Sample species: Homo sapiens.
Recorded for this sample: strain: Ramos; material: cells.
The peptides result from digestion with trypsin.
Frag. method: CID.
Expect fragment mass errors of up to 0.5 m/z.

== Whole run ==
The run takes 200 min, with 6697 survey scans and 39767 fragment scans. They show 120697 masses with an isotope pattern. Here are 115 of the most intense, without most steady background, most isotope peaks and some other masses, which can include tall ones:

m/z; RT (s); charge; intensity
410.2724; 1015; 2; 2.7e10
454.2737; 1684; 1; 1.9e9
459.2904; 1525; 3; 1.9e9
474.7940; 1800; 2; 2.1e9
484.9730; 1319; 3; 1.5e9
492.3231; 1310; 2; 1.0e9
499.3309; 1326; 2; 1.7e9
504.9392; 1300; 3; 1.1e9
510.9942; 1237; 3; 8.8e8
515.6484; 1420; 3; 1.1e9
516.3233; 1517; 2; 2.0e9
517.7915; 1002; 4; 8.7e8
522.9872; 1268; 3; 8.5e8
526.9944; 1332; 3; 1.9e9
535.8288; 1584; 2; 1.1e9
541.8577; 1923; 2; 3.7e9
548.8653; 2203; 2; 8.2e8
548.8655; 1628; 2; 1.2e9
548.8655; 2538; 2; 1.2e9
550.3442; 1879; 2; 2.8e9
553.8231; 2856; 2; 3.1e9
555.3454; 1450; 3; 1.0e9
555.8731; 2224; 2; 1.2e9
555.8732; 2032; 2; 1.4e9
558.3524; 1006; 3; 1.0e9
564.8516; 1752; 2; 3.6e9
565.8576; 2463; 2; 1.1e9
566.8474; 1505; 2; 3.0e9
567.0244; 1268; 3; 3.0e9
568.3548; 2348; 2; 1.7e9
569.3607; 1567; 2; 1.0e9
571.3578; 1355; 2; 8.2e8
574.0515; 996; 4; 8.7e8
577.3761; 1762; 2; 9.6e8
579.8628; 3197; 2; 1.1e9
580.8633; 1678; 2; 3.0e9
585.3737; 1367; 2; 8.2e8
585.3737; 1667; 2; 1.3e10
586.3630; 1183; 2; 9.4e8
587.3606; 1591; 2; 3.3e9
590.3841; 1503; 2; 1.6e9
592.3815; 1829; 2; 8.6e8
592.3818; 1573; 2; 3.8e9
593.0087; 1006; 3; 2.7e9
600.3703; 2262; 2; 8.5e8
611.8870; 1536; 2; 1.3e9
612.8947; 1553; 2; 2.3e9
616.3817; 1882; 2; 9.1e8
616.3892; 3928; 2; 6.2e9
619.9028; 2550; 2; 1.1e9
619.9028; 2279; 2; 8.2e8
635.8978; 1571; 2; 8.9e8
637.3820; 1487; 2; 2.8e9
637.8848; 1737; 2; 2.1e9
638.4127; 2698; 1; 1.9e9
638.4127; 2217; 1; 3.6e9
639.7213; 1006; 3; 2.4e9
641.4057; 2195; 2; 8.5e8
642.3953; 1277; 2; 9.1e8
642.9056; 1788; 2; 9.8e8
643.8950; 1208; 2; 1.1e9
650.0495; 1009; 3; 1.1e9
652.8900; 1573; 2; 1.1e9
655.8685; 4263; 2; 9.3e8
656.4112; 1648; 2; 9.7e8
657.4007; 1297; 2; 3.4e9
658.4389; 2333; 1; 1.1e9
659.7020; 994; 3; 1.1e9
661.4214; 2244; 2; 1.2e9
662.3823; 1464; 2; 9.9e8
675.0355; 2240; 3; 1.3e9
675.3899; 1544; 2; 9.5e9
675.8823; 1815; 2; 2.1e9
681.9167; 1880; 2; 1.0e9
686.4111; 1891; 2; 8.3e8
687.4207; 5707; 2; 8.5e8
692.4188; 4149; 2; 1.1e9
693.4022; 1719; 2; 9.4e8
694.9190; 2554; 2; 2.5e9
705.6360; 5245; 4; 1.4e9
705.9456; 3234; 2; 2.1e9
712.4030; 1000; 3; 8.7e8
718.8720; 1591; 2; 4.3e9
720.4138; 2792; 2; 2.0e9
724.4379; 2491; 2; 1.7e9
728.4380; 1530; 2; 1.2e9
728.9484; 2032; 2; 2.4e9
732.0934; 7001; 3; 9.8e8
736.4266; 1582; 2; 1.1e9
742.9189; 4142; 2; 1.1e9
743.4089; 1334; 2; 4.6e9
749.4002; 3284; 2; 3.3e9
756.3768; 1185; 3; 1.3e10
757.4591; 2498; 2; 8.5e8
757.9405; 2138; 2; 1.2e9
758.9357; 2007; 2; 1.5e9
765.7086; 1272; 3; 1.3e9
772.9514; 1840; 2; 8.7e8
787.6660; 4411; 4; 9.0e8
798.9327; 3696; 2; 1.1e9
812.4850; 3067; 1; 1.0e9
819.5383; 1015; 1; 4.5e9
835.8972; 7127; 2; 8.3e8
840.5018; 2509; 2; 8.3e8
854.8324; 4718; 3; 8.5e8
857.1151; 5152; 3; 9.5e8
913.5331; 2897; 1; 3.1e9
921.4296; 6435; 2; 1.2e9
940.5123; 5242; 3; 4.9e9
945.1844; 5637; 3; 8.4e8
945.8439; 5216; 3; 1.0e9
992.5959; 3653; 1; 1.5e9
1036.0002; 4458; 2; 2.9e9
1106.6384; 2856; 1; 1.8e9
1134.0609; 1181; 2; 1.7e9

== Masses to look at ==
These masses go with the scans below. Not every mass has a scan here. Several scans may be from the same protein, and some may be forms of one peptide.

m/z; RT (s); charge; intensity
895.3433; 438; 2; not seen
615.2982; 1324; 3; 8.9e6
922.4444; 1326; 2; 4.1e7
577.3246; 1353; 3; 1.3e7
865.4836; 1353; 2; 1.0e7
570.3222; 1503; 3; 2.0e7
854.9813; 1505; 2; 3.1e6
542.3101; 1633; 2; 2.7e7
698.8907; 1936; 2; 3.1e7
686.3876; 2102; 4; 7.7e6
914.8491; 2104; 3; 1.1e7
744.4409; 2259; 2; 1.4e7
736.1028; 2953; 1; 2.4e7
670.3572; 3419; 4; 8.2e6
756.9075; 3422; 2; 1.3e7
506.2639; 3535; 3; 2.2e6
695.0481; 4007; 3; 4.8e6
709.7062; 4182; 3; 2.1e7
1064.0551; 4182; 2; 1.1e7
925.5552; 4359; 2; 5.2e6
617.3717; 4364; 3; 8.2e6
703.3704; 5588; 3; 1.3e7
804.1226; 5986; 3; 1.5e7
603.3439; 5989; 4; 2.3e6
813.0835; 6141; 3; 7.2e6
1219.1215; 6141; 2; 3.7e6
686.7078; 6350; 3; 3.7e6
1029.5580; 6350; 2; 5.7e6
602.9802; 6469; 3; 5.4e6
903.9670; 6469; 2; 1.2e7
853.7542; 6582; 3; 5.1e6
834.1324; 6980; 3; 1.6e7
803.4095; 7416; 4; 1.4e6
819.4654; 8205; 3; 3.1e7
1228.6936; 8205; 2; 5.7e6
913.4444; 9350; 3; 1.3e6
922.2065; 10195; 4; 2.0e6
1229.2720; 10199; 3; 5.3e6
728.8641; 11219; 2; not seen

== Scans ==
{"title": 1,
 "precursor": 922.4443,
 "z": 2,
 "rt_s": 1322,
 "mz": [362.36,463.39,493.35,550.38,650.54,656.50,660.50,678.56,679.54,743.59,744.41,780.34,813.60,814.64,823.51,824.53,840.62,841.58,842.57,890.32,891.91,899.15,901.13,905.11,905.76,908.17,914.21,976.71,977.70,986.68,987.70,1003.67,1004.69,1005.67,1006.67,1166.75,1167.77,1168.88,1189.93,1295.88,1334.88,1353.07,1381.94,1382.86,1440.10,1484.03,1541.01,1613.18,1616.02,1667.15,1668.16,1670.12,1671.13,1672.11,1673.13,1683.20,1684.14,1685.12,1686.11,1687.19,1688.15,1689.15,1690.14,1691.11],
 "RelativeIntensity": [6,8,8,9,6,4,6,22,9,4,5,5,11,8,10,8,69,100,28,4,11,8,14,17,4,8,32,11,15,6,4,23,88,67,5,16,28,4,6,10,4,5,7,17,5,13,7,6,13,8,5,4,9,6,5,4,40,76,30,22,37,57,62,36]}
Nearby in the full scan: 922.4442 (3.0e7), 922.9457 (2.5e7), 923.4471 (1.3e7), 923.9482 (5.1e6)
Peptide candidates: {"(+304.21)-GTSQYYPSYSGSSR": "very high, 99%"}
Ions assigned: 493.35 = y5 | 656.50 = y6 | 743.59 = y7 | 840.62 = y8 | 1003.67 = y9 | 1166.75 = y10 | 362.36 = b1 | 463.39 = b2 | 550.38 = b3 | 678.56 = b4 | 841.58 = b5 | 1004.69 = b6 | 1670.12 = b13 | 660.50 = b4-H2O | 1334.88 = b9-NH3 | 650.54 = a4 | 813.60 = a5 | 976.71 = a6 | 823.51 = b5-H2O or y8-NH3 | 679.54 = b4 M+1 | 842.57 = b5 M+1 | 1005.67 = b6 M+1

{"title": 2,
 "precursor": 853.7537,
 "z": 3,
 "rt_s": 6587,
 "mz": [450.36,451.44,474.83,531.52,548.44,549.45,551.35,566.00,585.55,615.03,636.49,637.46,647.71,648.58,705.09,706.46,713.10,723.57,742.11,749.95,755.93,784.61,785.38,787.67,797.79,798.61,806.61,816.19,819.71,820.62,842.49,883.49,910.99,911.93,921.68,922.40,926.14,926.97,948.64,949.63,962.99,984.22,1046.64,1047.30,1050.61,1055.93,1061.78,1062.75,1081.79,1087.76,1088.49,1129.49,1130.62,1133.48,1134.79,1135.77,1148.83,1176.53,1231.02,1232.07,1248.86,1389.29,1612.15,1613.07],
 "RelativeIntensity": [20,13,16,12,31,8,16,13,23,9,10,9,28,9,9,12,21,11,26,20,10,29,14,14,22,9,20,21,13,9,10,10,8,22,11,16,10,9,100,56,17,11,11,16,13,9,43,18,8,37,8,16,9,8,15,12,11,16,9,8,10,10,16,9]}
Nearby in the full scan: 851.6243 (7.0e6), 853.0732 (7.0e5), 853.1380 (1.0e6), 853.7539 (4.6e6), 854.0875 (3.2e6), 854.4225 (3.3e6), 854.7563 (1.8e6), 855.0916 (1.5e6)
Peptide candidates: no confident match

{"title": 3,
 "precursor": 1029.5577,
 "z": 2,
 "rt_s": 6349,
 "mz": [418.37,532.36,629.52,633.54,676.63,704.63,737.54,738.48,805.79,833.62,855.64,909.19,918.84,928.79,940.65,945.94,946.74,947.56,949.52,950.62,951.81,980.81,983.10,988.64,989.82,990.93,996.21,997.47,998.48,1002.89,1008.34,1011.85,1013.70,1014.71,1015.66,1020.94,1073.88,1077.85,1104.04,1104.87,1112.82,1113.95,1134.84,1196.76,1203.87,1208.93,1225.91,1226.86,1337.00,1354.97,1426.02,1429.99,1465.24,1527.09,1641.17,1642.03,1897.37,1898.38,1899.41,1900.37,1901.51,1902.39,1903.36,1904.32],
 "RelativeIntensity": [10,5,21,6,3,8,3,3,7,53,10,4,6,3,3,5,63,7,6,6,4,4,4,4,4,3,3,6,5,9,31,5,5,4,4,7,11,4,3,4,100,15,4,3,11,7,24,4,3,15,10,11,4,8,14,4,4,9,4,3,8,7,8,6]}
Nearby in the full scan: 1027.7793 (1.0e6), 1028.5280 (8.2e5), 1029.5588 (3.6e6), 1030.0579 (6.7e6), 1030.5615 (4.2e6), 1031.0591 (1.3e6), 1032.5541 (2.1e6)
Peptide candidates: {"(+304.21)-LNTAEIPC(+57.02)PEPIMLR": "very high, 99%"}
Ions assigned: 629.52 = y5 | 855.64 = y7 | 1112.82 = y9 | 1225.91 = y10 | 1354.97 = y11 | 1426.02 = y12 | 1641.17 = y14 | 418.37 = b1 | 633.54 = b3 | 704.63 = b4 | 833.62 = b5 | 946.74 = b6 | 1203.87 = b8 | 1429.99 = b10 | 1208.93 = y10-NH3 | 1337.00 = y11-H2O | 928.79 = b6-H2O | 676.63 = a4 | 805.79 = a5 | 918.84 = a6 | 1020.94 = precursor-H2O++ | 947.56 = b6 M+1 | 1113.95 = y9 M+1 | 1226.86 = y10 M+1 | 1642.03 = y14 M+1

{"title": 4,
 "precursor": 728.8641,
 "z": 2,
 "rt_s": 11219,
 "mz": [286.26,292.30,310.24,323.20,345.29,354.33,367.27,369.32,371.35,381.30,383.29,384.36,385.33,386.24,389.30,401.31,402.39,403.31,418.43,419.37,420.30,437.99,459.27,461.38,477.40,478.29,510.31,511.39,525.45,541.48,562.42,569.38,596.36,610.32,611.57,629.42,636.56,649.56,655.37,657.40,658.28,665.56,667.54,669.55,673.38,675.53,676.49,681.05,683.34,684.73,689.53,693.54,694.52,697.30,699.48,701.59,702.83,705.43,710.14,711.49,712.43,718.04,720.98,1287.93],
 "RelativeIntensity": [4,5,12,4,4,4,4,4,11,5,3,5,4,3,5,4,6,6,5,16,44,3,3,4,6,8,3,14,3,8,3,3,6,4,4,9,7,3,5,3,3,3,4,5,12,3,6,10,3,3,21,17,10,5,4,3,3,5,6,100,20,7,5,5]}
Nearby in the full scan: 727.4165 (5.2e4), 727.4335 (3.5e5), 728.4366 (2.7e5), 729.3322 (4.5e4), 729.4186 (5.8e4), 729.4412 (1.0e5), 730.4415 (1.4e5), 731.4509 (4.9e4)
Peptide candidates: unidentified

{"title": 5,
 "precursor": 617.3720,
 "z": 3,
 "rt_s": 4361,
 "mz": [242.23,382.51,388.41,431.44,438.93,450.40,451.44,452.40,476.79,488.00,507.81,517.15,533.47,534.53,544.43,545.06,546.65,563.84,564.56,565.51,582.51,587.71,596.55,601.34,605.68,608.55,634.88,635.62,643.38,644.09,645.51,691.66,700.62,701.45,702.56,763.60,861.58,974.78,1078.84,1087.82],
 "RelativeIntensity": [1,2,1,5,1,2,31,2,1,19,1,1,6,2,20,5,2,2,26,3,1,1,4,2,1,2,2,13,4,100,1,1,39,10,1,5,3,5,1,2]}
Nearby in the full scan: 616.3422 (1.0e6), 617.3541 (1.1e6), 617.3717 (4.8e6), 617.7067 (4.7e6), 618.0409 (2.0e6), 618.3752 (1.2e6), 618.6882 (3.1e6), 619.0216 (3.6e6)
Peptide candidates: {"(+304.21)-NQNEALLQAIK(+304.21)": "very high, 99%"}
Ions assigned: 451.44 = y1 | 564.56 = y2 | 635.62 = y3 | 763.60 = y4 | 861.58 = b5 | 431.44 = b5++ | 974.78 = b6 | 488.00 = b6++ | 1087.82 = b7 | 544.43 = b7++ | 608.55 = b8++ | 644.09 = b9++ | 700.62 = b10++ | 452.40 = y1 M+1 | 565.51 = y2 M+1

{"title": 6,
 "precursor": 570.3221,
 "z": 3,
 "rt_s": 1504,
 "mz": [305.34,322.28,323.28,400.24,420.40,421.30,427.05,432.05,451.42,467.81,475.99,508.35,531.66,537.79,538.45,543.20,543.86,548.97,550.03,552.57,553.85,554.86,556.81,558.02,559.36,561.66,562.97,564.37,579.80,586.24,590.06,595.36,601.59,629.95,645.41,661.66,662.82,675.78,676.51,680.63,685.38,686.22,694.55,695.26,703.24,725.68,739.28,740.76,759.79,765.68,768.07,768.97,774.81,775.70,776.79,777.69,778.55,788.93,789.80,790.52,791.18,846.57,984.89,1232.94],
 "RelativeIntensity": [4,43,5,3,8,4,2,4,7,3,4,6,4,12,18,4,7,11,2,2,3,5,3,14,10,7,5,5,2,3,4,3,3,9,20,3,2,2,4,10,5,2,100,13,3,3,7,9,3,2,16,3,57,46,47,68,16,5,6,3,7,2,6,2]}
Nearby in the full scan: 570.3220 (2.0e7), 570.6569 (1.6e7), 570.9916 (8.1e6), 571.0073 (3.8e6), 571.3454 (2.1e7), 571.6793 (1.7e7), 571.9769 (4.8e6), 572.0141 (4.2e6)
Peptide candidates: {"(+304.21)-DK(+304.21)YVSGEFR": "very high, 98%"}
Ions assigned: 322.28 = y2 | 451.42 = y3 | 508.35 = y4 | 595.36 = y5 | 645.41 = y8++ | 420.40 = b1 | 558.02 = b4++ | 601.59 = b5++ | 629.95 = b6++ | 768.07 = b8++ | 305.34 = y2-NH3 | 548.97 = b4-H2O++ | 694.55 = y6 or b7++

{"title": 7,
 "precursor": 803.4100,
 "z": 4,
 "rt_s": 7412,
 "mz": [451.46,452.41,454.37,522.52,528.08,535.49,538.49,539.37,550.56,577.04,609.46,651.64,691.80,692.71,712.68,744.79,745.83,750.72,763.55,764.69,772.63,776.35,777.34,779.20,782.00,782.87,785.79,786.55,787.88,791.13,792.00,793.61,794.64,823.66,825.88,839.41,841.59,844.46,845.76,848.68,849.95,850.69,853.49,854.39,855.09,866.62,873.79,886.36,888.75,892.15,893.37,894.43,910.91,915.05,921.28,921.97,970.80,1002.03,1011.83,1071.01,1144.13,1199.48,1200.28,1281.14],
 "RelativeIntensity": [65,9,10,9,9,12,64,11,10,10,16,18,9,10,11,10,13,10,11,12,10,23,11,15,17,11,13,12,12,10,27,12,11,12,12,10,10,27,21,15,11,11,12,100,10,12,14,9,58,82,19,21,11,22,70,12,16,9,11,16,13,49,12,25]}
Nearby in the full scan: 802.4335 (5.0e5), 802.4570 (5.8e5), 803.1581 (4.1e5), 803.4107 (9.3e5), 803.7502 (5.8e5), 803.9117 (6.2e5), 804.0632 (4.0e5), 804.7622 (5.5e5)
Peptide candidates: {"(+304.21)-ELFEFVTDPSITHENM(+15.99)DAYLSK(+304.21)": "very high, 99%"}
Ions assigned: 451.46 = y1 | 538.49 = y2 | 651.64 = y3 | 764.69 = y10++ | 915.05 = y13++ | 823.66 = b4 | 970.80 = b5 | 792.00 = b11++ | 1199.48 = b18++ | 452.41 = y1 M+1 | 539.37 = y2 M+1

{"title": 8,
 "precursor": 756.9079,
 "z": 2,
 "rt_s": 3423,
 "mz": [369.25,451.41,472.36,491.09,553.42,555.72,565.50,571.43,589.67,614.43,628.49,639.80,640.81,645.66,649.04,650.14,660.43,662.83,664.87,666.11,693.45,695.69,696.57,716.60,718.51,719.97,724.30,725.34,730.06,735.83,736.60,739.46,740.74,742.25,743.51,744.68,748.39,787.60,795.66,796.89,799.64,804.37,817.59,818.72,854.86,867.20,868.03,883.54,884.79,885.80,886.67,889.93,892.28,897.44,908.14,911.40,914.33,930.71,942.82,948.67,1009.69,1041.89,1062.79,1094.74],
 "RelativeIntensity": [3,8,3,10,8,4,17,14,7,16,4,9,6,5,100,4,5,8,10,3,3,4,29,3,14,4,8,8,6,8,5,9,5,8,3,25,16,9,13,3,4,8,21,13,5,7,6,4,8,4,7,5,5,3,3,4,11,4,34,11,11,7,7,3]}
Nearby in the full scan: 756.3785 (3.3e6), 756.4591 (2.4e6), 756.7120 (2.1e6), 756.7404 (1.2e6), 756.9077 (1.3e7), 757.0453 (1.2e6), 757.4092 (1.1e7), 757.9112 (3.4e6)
Peptide candidates: {"TDPGTVFVMNK(+304.21)": "very high, 99%"}
Ions assigned: 451.41 = y1 | 565.50 = y2 | 696.57 = y3 | 795.66 = y4 | 942.82 = y5 | 1041.89 = y6 | 649.04 = y9++ | 472.36 = b5 | 571.43 = b6 | 718.51 = b7 | 817.59 = b8 | 948.67 = b9 | 1062.79 = b10 | 553.42 = b6-H2O | 799.64 = b8-H2O | 748.39 = precursor-H2O++ | 818.72 = b8 M+1

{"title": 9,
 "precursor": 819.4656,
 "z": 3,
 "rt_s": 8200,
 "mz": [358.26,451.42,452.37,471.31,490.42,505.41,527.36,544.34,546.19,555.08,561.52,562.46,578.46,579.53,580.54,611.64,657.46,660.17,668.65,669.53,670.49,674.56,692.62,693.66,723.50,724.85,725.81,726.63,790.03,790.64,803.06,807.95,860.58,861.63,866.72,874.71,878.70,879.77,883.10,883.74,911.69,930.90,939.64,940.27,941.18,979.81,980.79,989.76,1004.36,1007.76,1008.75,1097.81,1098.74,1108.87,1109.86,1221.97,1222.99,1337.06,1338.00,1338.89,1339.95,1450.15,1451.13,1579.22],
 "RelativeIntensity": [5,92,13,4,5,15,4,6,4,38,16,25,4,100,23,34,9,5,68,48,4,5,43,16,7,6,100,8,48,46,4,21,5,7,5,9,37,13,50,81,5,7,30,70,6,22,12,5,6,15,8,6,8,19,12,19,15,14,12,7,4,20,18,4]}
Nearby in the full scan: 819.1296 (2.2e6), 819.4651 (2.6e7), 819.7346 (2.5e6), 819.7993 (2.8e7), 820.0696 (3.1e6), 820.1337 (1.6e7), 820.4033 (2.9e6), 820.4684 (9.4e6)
Peptide candidates: {"(+304.21)-SIYPTLEIDIEGELQK(+304.21)": "very high, 99%"}
Ions assigned: 451.42 = y1 | 579.53 = y2 | 692.62 = y3 | 878.70 = y5 | 1007.76 = y6 | 505.41 = b2 | 668.65 = b3 | 866.72 = b5 | 979.81 = b6 | 1108.87 = b7 | 555.08 = b7++ | 1221.97 = b8 | 611.64 = b8++ | 1337.06 = b9 | 1450.15 = b10 | 725.81 = b10++ | 1579.22 = b11 | 790.03 = b11++ | 883.10 = b13++ | 939.64 = b14++ | 562.46 = y2-NH3 | 861.63 = y5-NH3 | 989.76 = y6-H2O | 660.17 = b9-H2O++ | 930.90 = b14-H2O++ | 452.37 = y1 M+1 | 580.54 = y2 M+1 | 693.66 = y3 M+1 | 879.77 = y5 M+1 | 980.79 = b6 M+1 | 1008.75 = y6 M+1 | 1109.86 = b7 M+1 | 1222.99 = b8 M+1 | 1338.00 = b9 M+1 | 1451.13 = b10 M+1

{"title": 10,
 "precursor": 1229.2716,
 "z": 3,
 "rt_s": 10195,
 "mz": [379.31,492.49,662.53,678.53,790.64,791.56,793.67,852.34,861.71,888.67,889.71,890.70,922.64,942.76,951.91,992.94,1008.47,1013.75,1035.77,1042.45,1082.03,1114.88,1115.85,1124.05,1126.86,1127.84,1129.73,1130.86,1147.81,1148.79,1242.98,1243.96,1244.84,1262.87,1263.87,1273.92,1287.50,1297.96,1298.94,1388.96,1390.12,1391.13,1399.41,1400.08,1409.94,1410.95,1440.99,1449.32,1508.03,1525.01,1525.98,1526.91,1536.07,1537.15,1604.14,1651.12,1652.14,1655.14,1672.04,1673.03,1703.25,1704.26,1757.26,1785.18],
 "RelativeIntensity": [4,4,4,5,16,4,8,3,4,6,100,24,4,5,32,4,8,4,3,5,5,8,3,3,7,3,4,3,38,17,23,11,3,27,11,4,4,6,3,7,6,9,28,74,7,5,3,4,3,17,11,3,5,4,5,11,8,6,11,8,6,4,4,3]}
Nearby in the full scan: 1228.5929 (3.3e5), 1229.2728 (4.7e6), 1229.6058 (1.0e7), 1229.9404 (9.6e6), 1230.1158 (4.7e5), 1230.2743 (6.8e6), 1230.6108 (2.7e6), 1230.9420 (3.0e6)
Peptide candidates: {"(+304.21)-DIEQVPQQPTYVQALFDFDPQEDGELGFR": "very high, 99%"}
Ions assigned: 492.49 = y4 | 678.53 = y6 | 793.67 = y7 | 922.64 = y8 | 1147.81 = y10 | 1262.87 = y11 | 1409.94 = y12 | 1525.01 = y13 | 1672.04 = y14 | 1785.18 = y15 | 992.94 = y17++ | 1042.45 = y18++ | 1399.41 = y24++ | 662.53 = b3 | 790.64 = b4 | 889.71 = b5 | 1114.88 = b7 | 1242.98 = b8 | 1440.99 = b10 | 1604.14 = b11 | 1703.25 = b12 | 951.91 = b14++ | 1008.47 = b15++ | 1082.03 = b16++ | 1129.73 = y10-H2O | 1391.13 = y24-NH3++ | 942.76 = b14-H2O++ | 791.56 = b4 M+1 | 890.70 = b5 M+1 | 1115.85 = b7 M+1 | 1130.86 = y10-H2O M+1 | 1148.79 = y10 M+1 | 1243.96 = b8 M+1 | 1263.87 = y11 M+1 | 1410.95 = y12 M+1 | 1525.98 = y13 M+1 | 1673.03 = y14 M+1 | 1704.26 = b12 M+1

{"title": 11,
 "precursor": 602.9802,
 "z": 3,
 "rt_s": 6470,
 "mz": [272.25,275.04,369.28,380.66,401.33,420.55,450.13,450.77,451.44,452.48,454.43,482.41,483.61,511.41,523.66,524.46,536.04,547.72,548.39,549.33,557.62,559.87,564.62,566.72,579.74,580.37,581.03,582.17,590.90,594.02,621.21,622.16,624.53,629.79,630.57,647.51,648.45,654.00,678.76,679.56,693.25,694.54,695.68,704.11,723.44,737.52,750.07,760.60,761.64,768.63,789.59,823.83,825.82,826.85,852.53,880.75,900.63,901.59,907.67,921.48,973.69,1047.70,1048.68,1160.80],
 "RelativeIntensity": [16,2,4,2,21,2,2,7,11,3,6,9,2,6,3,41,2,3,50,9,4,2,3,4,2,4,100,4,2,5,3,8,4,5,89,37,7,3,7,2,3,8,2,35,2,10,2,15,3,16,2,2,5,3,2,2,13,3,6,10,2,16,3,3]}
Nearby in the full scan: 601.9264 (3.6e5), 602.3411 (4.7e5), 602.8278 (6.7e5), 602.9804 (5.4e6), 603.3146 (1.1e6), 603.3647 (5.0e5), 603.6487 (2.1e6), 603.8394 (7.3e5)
Peptide candidates: {"(+304.21)-DSTEYFIVFEPR": "very high, 99%"}
Ions assigned: 272.25 = y2 | 401.33 = y3 | 548.39 = y4 | 647.51 = y5 | 760.60 = y6 | 907.67 = y7 | 454.43 = y7++ | 536.04 = y8++ | 694.54 = y11++ | 737.52 = b4 | 900.63 = b5 | 1047.70 = b6 | 524.46 = b6++ | 1160.80 = b7 | 581.03 = b7++ | 630.57 = b8++ | 704.11 = b9++ | 768.63 = b10++ | 580.37 = a3 | 549.33 = y4 M+1 | 648.45 = y5 M+1 | 761.64 = y6 M+1 | 901.59 = b5 M+1 | 1048.68 = b6 M+1

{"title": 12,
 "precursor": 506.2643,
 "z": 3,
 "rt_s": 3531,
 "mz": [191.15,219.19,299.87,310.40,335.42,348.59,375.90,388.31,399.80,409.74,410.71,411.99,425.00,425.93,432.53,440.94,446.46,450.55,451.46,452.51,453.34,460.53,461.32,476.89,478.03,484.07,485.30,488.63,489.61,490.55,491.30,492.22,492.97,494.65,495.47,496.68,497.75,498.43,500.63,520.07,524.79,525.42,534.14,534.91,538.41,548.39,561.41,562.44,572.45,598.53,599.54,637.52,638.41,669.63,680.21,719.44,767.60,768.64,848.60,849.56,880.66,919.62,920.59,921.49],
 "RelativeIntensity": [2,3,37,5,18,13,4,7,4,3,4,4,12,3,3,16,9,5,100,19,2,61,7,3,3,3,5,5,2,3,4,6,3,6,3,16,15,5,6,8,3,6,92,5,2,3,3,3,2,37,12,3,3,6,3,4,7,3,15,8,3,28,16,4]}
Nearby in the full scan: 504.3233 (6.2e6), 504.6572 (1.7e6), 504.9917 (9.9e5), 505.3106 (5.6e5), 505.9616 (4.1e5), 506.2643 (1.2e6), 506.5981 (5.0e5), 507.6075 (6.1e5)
Peptide candidates: {"AHTDFFEAFK(+304.21)": "very high, 98%"}
Ions assigned: 451.46 = y1 | 598.53 = y2 | 299.87 = y2++ | 669.63 = y3 | 335.42 = y3++ | 310.40 = b3 | 572.45 = b5 | 719.44 = b6 | 848.60 = b7 | 425.00 = b7++ | 919.62 = b8 | 460.53 = b8++ | 534.14 = b9++ | 452.51 = y1 M+1 | 599.54 = y2 M+1 | 849.56 = b7 M+1 | 920.59 = b8 M+1

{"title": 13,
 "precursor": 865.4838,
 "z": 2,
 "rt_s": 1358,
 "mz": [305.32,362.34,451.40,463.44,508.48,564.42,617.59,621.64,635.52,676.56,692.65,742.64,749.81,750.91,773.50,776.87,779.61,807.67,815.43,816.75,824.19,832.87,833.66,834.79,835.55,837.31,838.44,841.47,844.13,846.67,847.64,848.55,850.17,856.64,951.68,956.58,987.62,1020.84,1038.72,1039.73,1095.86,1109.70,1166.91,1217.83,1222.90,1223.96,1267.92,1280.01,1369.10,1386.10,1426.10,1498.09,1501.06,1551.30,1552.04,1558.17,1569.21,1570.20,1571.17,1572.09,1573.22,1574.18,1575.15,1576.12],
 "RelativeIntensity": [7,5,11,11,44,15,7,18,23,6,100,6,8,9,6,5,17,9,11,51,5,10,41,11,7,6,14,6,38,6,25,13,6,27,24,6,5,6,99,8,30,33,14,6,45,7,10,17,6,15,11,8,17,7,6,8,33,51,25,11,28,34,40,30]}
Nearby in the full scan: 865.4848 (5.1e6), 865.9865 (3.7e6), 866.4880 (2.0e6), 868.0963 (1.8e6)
Peptide candidates: {"(+304.21)-GTTAGSSGDALGK(+304.21)": "very high, 99%"}
Ions assigned: 451.40 = y1 | 508.48 = y2 | 621.64 = y3 | 692.65 = y4 | 807.67 = y5 | 951.68 = y7 | 1038.72 = y8 | 1095.86 = y9 | 1166.91 = y10 | 1267.92 = y11 | 1369.10 = y12 | 362.34 = b1 | 463.44 = b2 | 564.42 = b3 | 635.52 = b4 | 779.61 = b6 | 1109.70 = b10 | 1222.90 = b11 | 846.67 = y6-H2O | 847.64 = y6-NH3 | 1020.84 = y8-H2O | 617.59 = b4-H2O | 856.64 = precursor-H2O++ | 848.55 = y6-NH3 M+1 | 1039.73 = y8 M+1 | 1223.96 = b11 M+1

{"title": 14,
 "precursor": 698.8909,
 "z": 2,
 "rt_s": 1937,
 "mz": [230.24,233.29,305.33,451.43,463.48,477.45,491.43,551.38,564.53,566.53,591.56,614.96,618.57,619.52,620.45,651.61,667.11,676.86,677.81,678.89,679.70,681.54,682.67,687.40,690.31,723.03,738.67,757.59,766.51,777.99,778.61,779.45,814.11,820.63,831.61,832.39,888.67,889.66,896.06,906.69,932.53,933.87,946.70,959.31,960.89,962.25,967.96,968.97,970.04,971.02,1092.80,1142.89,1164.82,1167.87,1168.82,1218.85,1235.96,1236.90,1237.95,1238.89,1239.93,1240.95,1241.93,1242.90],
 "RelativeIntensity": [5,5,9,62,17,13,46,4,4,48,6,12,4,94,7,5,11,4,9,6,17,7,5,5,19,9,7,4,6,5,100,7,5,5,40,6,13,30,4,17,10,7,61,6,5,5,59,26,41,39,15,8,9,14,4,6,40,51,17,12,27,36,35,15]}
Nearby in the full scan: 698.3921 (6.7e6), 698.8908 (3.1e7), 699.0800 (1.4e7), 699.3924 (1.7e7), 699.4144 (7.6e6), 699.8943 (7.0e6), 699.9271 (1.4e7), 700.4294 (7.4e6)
Peptide candidates: {"(+304.21)-WGDDAPK(+304.21)": "low, 60%"}
Ions assigned: 451.43 = y1 | 619.52 = y3 | 906.69 = y6 | 491.43 = b1 | 778.61 = b4 | 946.70 = b6 | 888.67 = y6-H2O | 463.48 = a1 | 831.61 = b5-H2O or y5-H2O | 690.31 = precursor-H2O++ | 620.45 = y3 M+1 | 779.45 = b4 M+1

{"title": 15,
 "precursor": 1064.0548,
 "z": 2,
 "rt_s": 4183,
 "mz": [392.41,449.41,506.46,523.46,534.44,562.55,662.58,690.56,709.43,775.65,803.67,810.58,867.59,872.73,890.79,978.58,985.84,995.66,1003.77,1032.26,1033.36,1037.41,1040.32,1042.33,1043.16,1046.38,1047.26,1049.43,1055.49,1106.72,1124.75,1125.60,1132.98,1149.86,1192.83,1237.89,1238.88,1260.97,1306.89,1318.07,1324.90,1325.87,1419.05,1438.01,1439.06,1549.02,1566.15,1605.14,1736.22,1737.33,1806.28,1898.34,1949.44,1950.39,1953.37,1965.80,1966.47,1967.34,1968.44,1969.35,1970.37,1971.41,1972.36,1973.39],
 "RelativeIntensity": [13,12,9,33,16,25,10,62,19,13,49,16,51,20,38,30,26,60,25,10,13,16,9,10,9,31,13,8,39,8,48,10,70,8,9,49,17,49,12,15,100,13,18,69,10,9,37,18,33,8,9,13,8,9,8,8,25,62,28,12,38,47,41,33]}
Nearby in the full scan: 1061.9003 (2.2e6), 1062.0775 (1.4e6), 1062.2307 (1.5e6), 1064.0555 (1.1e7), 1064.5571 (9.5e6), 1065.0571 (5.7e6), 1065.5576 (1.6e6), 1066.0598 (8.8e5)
Peptide candidates: {"(+304.21)-SGLQLSLEQGTGENSFR": "very high, 99%"}
Ions assigned: 523.46 = y4 | 709.43 = y6 | 810.58 = y7 | 867.59 = y8 | 995.66 = y9 | 1124.75 = y10 | 1237.89 = y11 | 1324.90 = y12 | 1438.01 = y13 | 1566.15 = y14 | 1736.22 = y16 | 392.41 = b1 | 449.41 = b2 | 562.55 = b3 | 690.56 = b4 | 803.67 = b5 | 890.79 = b6 | 1003.77 = b7 | 1132.98 = b8 | 1260.97 = b9 | 1318.07 = b10 | 1419.05 = b11 | 1605.14 = b13 | 1806.28 = b15 | 1953.37 = b16 | 506.46 = y4-NH3 | 978.58 = y9-NH3 | 1106.72 = y10-H2O | 1306.89 = y12-H2O | 1549.02 = y14-NH3 | 872.73 = b6-H2O | 985.84 = b7-H2O | 534.44 = a3 | 662.58 = a4 | 775.65 = a5 | 1055.49 = precursor-H2O++ | 1125.60 = y10 M+1 | 1238.88 = y11 M+1 | 1325.87 = y12 M+1 | 1439.06 = y13 M+1 | 1737.33 = y16 M+1

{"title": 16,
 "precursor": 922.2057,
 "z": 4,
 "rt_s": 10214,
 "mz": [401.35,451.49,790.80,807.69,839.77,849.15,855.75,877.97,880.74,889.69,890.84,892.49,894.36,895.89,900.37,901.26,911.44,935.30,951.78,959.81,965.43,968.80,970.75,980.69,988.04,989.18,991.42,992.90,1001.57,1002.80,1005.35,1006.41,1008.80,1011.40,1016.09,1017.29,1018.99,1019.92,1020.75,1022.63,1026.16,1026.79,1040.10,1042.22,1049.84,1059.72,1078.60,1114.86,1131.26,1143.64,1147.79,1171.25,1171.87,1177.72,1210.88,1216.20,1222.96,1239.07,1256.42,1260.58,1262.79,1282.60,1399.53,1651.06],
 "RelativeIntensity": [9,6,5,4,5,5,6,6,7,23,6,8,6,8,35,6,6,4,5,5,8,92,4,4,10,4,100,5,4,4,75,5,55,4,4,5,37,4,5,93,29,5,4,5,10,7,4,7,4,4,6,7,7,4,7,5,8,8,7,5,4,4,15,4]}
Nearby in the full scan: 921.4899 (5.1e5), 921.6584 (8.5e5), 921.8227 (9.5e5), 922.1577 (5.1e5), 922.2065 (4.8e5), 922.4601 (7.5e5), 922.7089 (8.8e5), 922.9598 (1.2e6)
Same neutral mass as scan 10, at another charge and at about the same time. The peaks in common include that scan's b5, y18++ and y24++.
Peptide candidates: {"(+304.21)-DIEQVPQQPTYVQALFDFDPQEDGELGFR": "high, 90%"}
Ions assigned: 1042.22 = y18++ | 1399.53 = y24++ | 889.69 = b5 | 890.84 = b5 M+1

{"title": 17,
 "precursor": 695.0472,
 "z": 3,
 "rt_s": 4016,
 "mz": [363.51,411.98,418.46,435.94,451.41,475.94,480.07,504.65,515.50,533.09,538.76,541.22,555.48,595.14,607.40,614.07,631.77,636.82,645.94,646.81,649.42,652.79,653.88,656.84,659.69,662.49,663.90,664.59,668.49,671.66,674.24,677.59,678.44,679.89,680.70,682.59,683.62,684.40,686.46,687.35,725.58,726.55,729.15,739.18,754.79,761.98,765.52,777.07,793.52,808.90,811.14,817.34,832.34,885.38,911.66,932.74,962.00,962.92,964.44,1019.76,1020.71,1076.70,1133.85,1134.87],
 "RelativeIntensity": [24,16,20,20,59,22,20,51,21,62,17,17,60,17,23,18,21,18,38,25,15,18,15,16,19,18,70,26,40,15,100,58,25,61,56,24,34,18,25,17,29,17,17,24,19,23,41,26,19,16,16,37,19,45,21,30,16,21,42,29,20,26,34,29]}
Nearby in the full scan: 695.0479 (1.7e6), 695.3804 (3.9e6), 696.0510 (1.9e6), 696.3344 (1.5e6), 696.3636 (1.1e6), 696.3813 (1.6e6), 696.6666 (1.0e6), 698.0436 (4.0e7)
Peptide candidates: {"(+304.21)-IHLGPQGGPESVGEVFR": "very high, 99%"}
Ions assigned: 607.40 = y5 | 793.52 = y7 | 1019.76 = y9 | 1076.70 = y10 | 538.76 = y10++ | 1133.85 = y11 | 631.77 = y12++ | 679.89 = y13++ | 418.46 = b1 | 555.48 = b2 | 668.49 = b3 | 725.58 = b4 | 363.51 = b4++ | 411.98 = b5++ | 475.94 = b6++ | 504.65 = b7++ | 533.09 = b8++ | 645.94 = b10++ | 739.18 = b12++ | 832.34 = b14++ | 932.74 = b6-H2O | 726.55 = b4 M+1 | 1020.71 = y9 M+1 | 1134.87 = y11 M+1

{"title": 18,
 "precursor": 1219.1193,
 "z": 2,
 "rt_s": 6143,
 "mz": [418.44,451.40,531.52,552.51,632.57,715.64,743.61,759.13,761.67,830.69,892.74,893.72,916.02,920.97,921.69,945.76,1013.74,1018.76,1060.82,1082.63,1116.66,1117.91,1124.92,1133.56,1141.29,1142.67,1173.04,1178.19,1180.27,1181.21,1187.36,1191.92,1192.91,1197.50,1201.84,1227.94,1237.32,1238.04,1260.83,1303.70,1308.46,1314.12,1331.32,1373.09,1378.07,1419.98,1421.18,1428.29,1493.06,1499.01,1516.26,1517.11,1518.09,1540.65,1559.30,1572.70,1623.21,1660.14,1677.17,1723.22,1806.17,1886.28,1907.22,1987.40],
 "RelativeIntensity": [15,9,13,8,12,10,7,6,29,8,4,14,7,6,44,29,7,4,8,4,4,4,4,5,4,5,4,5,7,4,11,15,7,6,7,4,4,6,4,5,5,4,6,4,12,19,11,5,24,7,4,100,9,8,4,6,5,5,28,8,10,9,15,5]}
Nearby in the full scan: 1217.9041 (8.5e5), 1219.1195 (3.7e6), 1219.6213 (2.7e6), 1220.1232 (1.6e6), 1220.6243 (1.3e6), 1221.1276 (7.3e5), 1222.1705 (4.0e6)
Peptide candidates: {"(+304.21)-LLTEC(+57.02)PPMMDTEYTK(+304.21)": "very high, 99%"}
Ions assigned: 451.40 = y1 | 552.51 = y2 | 715.64 = y3 | 945.76 = y5 | 1060.82 = y6 | 1191.92 = y7 | 1419.98 = y9 | 1517.11 = y10 | 759.13 = y10++ | 1677.17 = y11 | 1806.17 = y12 | 1907.22 = y13 | 418.44 = b1 | 531.52 = b2 | 632.57 = b3 | 761.67 = b4 | 921.69 = b5 | 1018.76 = b6 | 1378.07 = b9 | 1493.06 = b10 | 1723.22 = b12 | 1886.28 = b13 | 1987.40 = b14 | 1499.01 = y10-H2O | 1660.14 = y11-NH3 | 743.61 = b4-H2O | 893.72 = a5 | 1192.91 = y7 M+1 | 1518.09 = y10 M+1

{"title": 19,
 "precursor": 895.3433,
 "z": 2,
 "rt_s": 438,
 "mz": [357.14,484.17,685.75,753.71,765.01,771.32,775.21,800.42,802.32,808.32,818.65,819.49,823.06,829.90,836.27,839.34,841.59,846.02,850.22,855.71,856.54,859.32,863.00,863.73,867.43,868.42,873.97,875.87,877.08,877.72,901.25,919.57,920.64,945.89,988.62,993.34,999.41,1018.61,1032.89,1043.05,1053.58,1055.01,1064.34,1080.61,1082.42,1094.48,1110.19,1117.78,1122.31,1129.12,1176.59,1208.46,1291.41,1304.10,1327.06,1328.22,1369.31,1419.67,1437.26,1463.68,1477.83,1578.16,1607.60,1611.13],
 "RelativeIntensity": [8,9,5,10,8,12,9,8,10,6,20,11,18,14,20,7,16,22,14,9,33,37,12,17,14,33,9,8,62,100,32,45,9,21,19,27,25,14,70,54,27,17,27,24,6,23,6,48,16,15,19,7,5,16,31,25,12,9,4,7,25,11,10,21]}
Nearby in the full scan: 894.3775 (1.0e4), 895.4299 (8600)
Peptide candidates: no peptide assigned

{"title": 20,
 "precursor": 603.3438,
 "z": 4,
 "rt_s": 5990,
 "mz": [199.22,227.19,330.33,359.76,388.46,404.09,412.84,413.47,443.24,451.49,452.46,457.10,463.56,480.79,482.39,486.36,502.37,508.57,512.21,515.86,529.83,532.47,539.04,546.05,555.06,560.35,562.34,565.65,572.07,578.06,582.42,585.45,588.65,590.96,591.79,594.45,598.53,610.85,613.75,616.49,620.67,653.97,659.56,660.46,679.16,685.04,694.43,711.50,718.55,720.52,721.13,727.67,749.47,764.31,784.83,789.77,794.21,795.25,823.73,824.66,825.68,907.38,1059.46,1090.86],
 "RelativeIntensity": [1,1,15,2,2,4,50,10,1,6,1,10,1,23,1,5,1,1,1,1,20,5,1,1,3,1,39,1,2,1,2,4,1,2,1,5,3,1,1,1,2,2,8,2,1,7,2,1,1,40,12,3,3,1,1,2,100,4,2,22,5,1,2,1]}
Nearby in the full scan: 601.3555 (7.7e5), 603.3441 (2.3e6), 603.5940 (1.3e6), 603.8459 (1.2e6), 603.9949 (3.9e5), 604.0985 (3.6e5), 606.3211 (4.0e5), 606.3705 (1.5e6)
Peptide candidates: {"(+304.21)-IK(+304.21)EEMEAFPEK(+304.21)F": "very high, 99%"}
Ions assigned: 598.53 = y2 | 727.67 = y3 | 824.66 = y4 | 412.84 = y4++ | 486.36 = y5++ | 555.06 = b4++ | 620.67 = b5++ | 685.04 = b6++ | 720.52 = b7++ | 794.21 = b8++ | 825.68 = y4 M+1

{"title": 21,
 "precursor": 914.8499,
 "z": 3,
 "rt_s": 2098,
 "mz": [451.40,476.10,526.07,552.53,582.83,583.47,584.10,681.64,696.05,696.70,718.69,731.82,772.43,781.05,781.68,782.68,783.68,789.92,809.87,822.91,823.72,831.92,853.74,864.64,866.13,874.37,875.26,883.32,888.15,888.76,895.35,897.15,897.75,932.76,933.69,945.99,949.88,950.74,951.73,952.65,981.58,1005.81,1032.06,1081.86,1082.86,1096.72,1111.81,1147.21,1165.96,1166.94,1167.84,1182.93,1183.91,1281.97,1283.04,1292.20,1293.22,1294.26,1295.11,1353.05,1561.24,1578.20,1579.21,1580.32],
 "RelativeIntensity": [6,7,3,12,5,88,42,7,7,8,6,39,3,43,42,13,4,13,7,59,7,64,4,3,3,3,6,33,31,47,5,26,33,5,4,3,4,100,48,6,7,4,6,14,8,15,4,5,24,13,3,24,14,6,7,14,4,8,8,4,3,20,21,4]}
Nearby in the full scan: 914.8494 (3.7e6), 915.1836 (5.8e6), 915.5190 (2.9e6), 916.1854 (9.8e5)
Peptide candidates: {"(+304.21)-K(+304.21)QNADPQAVTMPATETK(+304.21)": "very high, 99%"}
Ions assigned: 552.53 = y2 | 681.64 = y3 | 782.68 = y4 | 853.74 = y5 | 950.74 = y6 | 476.10 = y6++ | 1081.86 = y7 | 1182.93 = y8 | 1281.97 = y9 | 1353.05 = y10 | 1578.20 = y12 | 789.92 = y12++ | 526.07 = b4++ | 1165.96 = b5 | 696.05 = b7++ | 731.82 = b8++ | 1561.24 = b9 | 781.05 = b9++ | 831.92 = b10++ | 897.15 = b11++ | 945.99 = b12++ | 1032.06 = b14++ | 932.76 = y6-H2O | 822.91 = b10-H2O++ | 888.15 = b11-H2O++ | 783.68 = y4 M+1 | 933.69 = y6-H2O M+1 | 951.73 = y6 M+1 | 1082.86 = y7 M+1 | 1166.94 = b5 M+1 | 1183.91 = y8 M+1 | 1579.21 = y12 M+1

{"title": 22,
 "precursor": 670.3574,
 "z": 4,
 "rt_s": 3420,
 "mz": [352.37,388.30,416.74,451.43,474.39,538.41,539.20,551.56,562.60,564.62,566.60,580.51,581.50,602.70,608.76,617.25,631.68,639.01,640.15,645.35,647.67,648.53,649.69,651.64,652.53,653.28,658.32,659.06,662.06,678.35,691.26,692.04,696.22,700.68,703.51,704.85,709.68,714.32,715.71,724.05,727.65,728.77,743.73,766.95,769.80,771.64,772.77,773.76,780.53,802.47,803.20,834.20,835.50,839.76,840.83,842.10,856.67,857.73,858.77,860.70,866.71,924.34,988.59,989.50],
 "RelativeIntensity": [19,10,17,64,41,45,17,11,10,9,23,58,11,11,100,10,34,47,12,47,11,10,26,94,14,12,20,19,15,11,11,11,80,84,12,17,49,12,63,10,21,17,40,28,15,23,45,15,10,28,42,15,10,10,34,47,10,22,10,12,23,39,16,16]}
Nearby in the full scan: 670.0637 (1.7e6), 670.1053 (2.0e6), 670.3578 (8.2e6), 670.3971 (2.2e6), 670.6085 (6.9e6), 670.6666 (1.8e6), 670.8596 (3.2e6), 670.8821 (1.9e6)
Peptide candidates: {"(+304.21)-GGFHEDQWEK(+304.21)EFEK(+304.21)": "very high, 99%"}
Ions assigned: 451.43 = y1 | 580.51 = y2 | 727.65 = y3 | 856.67 = y4 | 802.47 = y7++ | 866.71 = y8++ | 924.34 = y9++ | 988.59 = y10++ | 566.60 = b3 | 703.51 = b4 | 352.37 = b4++ | 474.39 = b6++ | 631.68 = b8++ | 696.22 = b9++ | 608.76 = b10+++ | 651.64 = b11+++ | 700.68 = b12+++ | 743.73 = b13+++ | 538.41 = a3 or b7++ | 581.50 = y2 M+1

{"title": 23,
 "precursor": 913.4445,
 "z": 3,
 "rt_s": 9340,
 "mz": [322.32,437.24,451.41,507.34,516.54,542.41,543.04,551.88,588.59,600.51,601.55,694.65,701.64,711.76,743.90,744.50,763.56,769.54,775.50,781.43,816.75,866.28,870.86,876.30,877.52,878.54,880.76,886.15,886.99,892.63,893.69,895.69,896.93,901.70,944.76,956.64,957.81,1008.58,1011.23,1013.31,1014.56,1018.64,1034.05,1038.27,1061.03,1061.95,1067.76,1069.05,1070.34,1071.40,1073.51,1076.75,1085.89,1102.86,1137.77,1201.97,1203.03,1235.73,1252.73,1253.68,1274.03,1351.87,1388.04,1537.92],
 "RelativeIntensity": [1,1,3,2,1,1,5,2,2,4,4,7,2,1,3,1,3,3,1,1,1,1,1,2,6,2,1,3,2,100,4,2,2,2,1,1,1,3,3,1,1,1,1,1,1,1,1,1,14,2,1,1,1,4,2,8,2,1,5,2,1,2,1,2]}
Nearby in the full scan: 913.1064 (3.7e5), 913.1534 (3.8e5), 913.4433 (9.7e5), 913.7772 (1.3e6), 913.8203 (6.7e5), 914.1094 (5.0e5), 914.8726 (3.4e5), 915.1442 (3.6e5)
Peptide candidates: {"(+304.21)-IGILDQSAVWVDEMNYYDM(+15.99)R": "very high, 99%"}
Ions assigned: 600.51 = y4 | 763.56 = y5 | 877.52 = y6 | 1008.58 = y7 | 1252.73 = y9 | 769.54 = y11++ | 588.59 = b3 | 1102.86 = b8 | 1201.97 = b9 | 601.55 = b9++ | 1388.04 = b10 | 694.65 = b10++ | 1070.34 = b16++ | 878.54 = y6 M+1 | 1203.03 = b9 M+1 | 1253.68 = y9 M+1

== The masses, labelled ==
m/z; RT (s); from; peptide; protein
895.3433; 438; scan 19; unassigned; -
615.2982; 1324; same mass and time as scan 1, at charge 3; (+304.21)-GTSQYYPSYSGSSR; TCF3
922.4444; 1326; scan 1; (+304.21)-GTSQYYPSYSGSSR; TCF3
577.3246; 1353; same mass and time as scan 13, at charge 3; (+304.21)-GTTAGSSGDALGK(+304.21); TCF3
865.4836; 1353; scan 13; (+304.21)-GTTAGSSGDALGK(+304.21); TCF3
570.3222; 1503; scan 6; (+304.21)-DK(+304.21)YVSGEFR; RIOK1
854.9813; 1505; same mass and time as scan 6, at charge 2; (+304.21)-DK(+304.21)YVSGEFR; RIOK1
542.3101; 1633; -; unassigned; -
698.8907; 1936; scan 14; (+304.21)-WGDDAPK(+304.21) (uncertain); INTS4, if the peptide is right
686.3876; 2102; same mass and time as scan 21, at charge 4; (+304.21)-K(+304.21)QNADPQAVTMPATETK(+304.21); MAGED2
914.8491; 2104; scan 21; (+304.21)-K(+304.21)QNADPQAVTMPATETK(+304.21); MAGED2
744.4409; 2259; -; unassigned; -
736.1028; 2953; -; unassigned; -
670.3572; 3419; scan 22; (+304.21)-GGFHEDQWEK(+304.21)EFEK(+304.21); TTC4
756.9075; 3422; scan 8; TDPGTVFVMNK(+304.21); MRPL39
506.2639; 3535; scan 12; AHTDFFEAFK(+304.21); COPS2
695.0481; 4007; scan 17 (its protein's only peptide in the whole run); (+304.21)-IHLGPQGGPESVGEVFR; ARMC5 (rests on one peptide)
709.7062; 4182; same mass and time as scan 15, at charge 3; (+304.21)-SGLQLSLEQGTGENSFR; SP100
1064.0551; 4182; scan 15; (+304.21)-SGLQLSLEQGTGENSFR; SP100
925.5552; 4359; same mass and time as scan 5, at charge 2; (+304.21)-NQNEALLQAIK(+304.21); TTC4
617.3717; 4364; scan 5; (+304.21)-NQNEALLQAIK(+304.21); TTC4
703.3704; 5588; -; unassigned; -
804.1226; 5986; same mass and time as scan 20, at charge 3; (+304.21)-IK(+304.21)EEMEAFPEK(+304.21)F; PSMG4
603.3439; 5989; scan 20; (+304.21)-IK(+304.21)EEMEAFPEK(+304.21)F; PSMG4
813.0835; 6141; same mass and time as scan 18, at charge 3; (+304.21)-LLTEC(+57.02)PPMMDTEYTK(+304.21); CSE1L
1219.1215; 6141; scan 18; (+304.21)-LLTEC(+57.02)PPMMDTEYTK(+304.21); CSE1L
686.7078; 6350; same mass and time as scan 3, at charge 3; (+304.21)-LNTAEIPC(+57.02)PEPIMLR; RIOK1
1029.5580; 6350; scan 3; (+304.21)-LNTAEIPC(+57.02)PEPIMLR; RIOK1
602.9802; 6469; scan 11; (+304.21)-DSTEYFIVFEPR; SMCHD1
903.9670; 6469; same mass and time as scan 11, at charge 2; (+304.21)-DSTEYFIVFEPR; SMCHD1
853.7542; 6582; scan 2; unassigned; -
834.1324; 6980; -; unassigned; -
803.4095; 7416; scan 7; (+304.21)-ELFEFVTDPSITHENM(+15.99)DAYLSK(+304.21); RIOK1
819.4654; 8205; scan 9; (+304.21)-SIYPTLEIDIEGELQK(+304.21); ADSS2
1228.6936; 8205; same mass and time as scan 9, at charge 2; (+304.21)-SIYPTLEIDIEGELQK(+304.21); ADSS2
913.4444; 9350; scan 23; (+304.21)-IGILDQSAVWVDEMNYYDM(+15.99)R; EXOC2
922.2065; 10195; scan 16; (+304.21)-DIEQVPQQPTYVQALFDFDPQEDGELGFR; GRB2
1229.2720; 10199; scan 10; (+304.21)-DIEQVPQQPTYVQALFDFDPQEDGELGFR; GRB2
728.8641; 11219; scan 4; unassigned; -

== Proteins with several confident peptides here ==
- Scans 1 and 13: 2 peptides of Transcription factor E2-alpha (TCF3, P15923). These scans cover residues 145-158 and 322-334 of its 654 residues.
- Scans 3, 6 and 7: 3 peptides of Serine/threonine-protein kinase RIO1 (RIOK1, Q9BRS2). These scans cover residues 221-229, 257-271 and 380-401 of its 568 residues.
- Scans 5 and 22: 2 peptides of Tetratricopeptide repeat protein 4 (TTC4, O95801). These scans cover residues 28-41 and 217-227 of its 387 residues.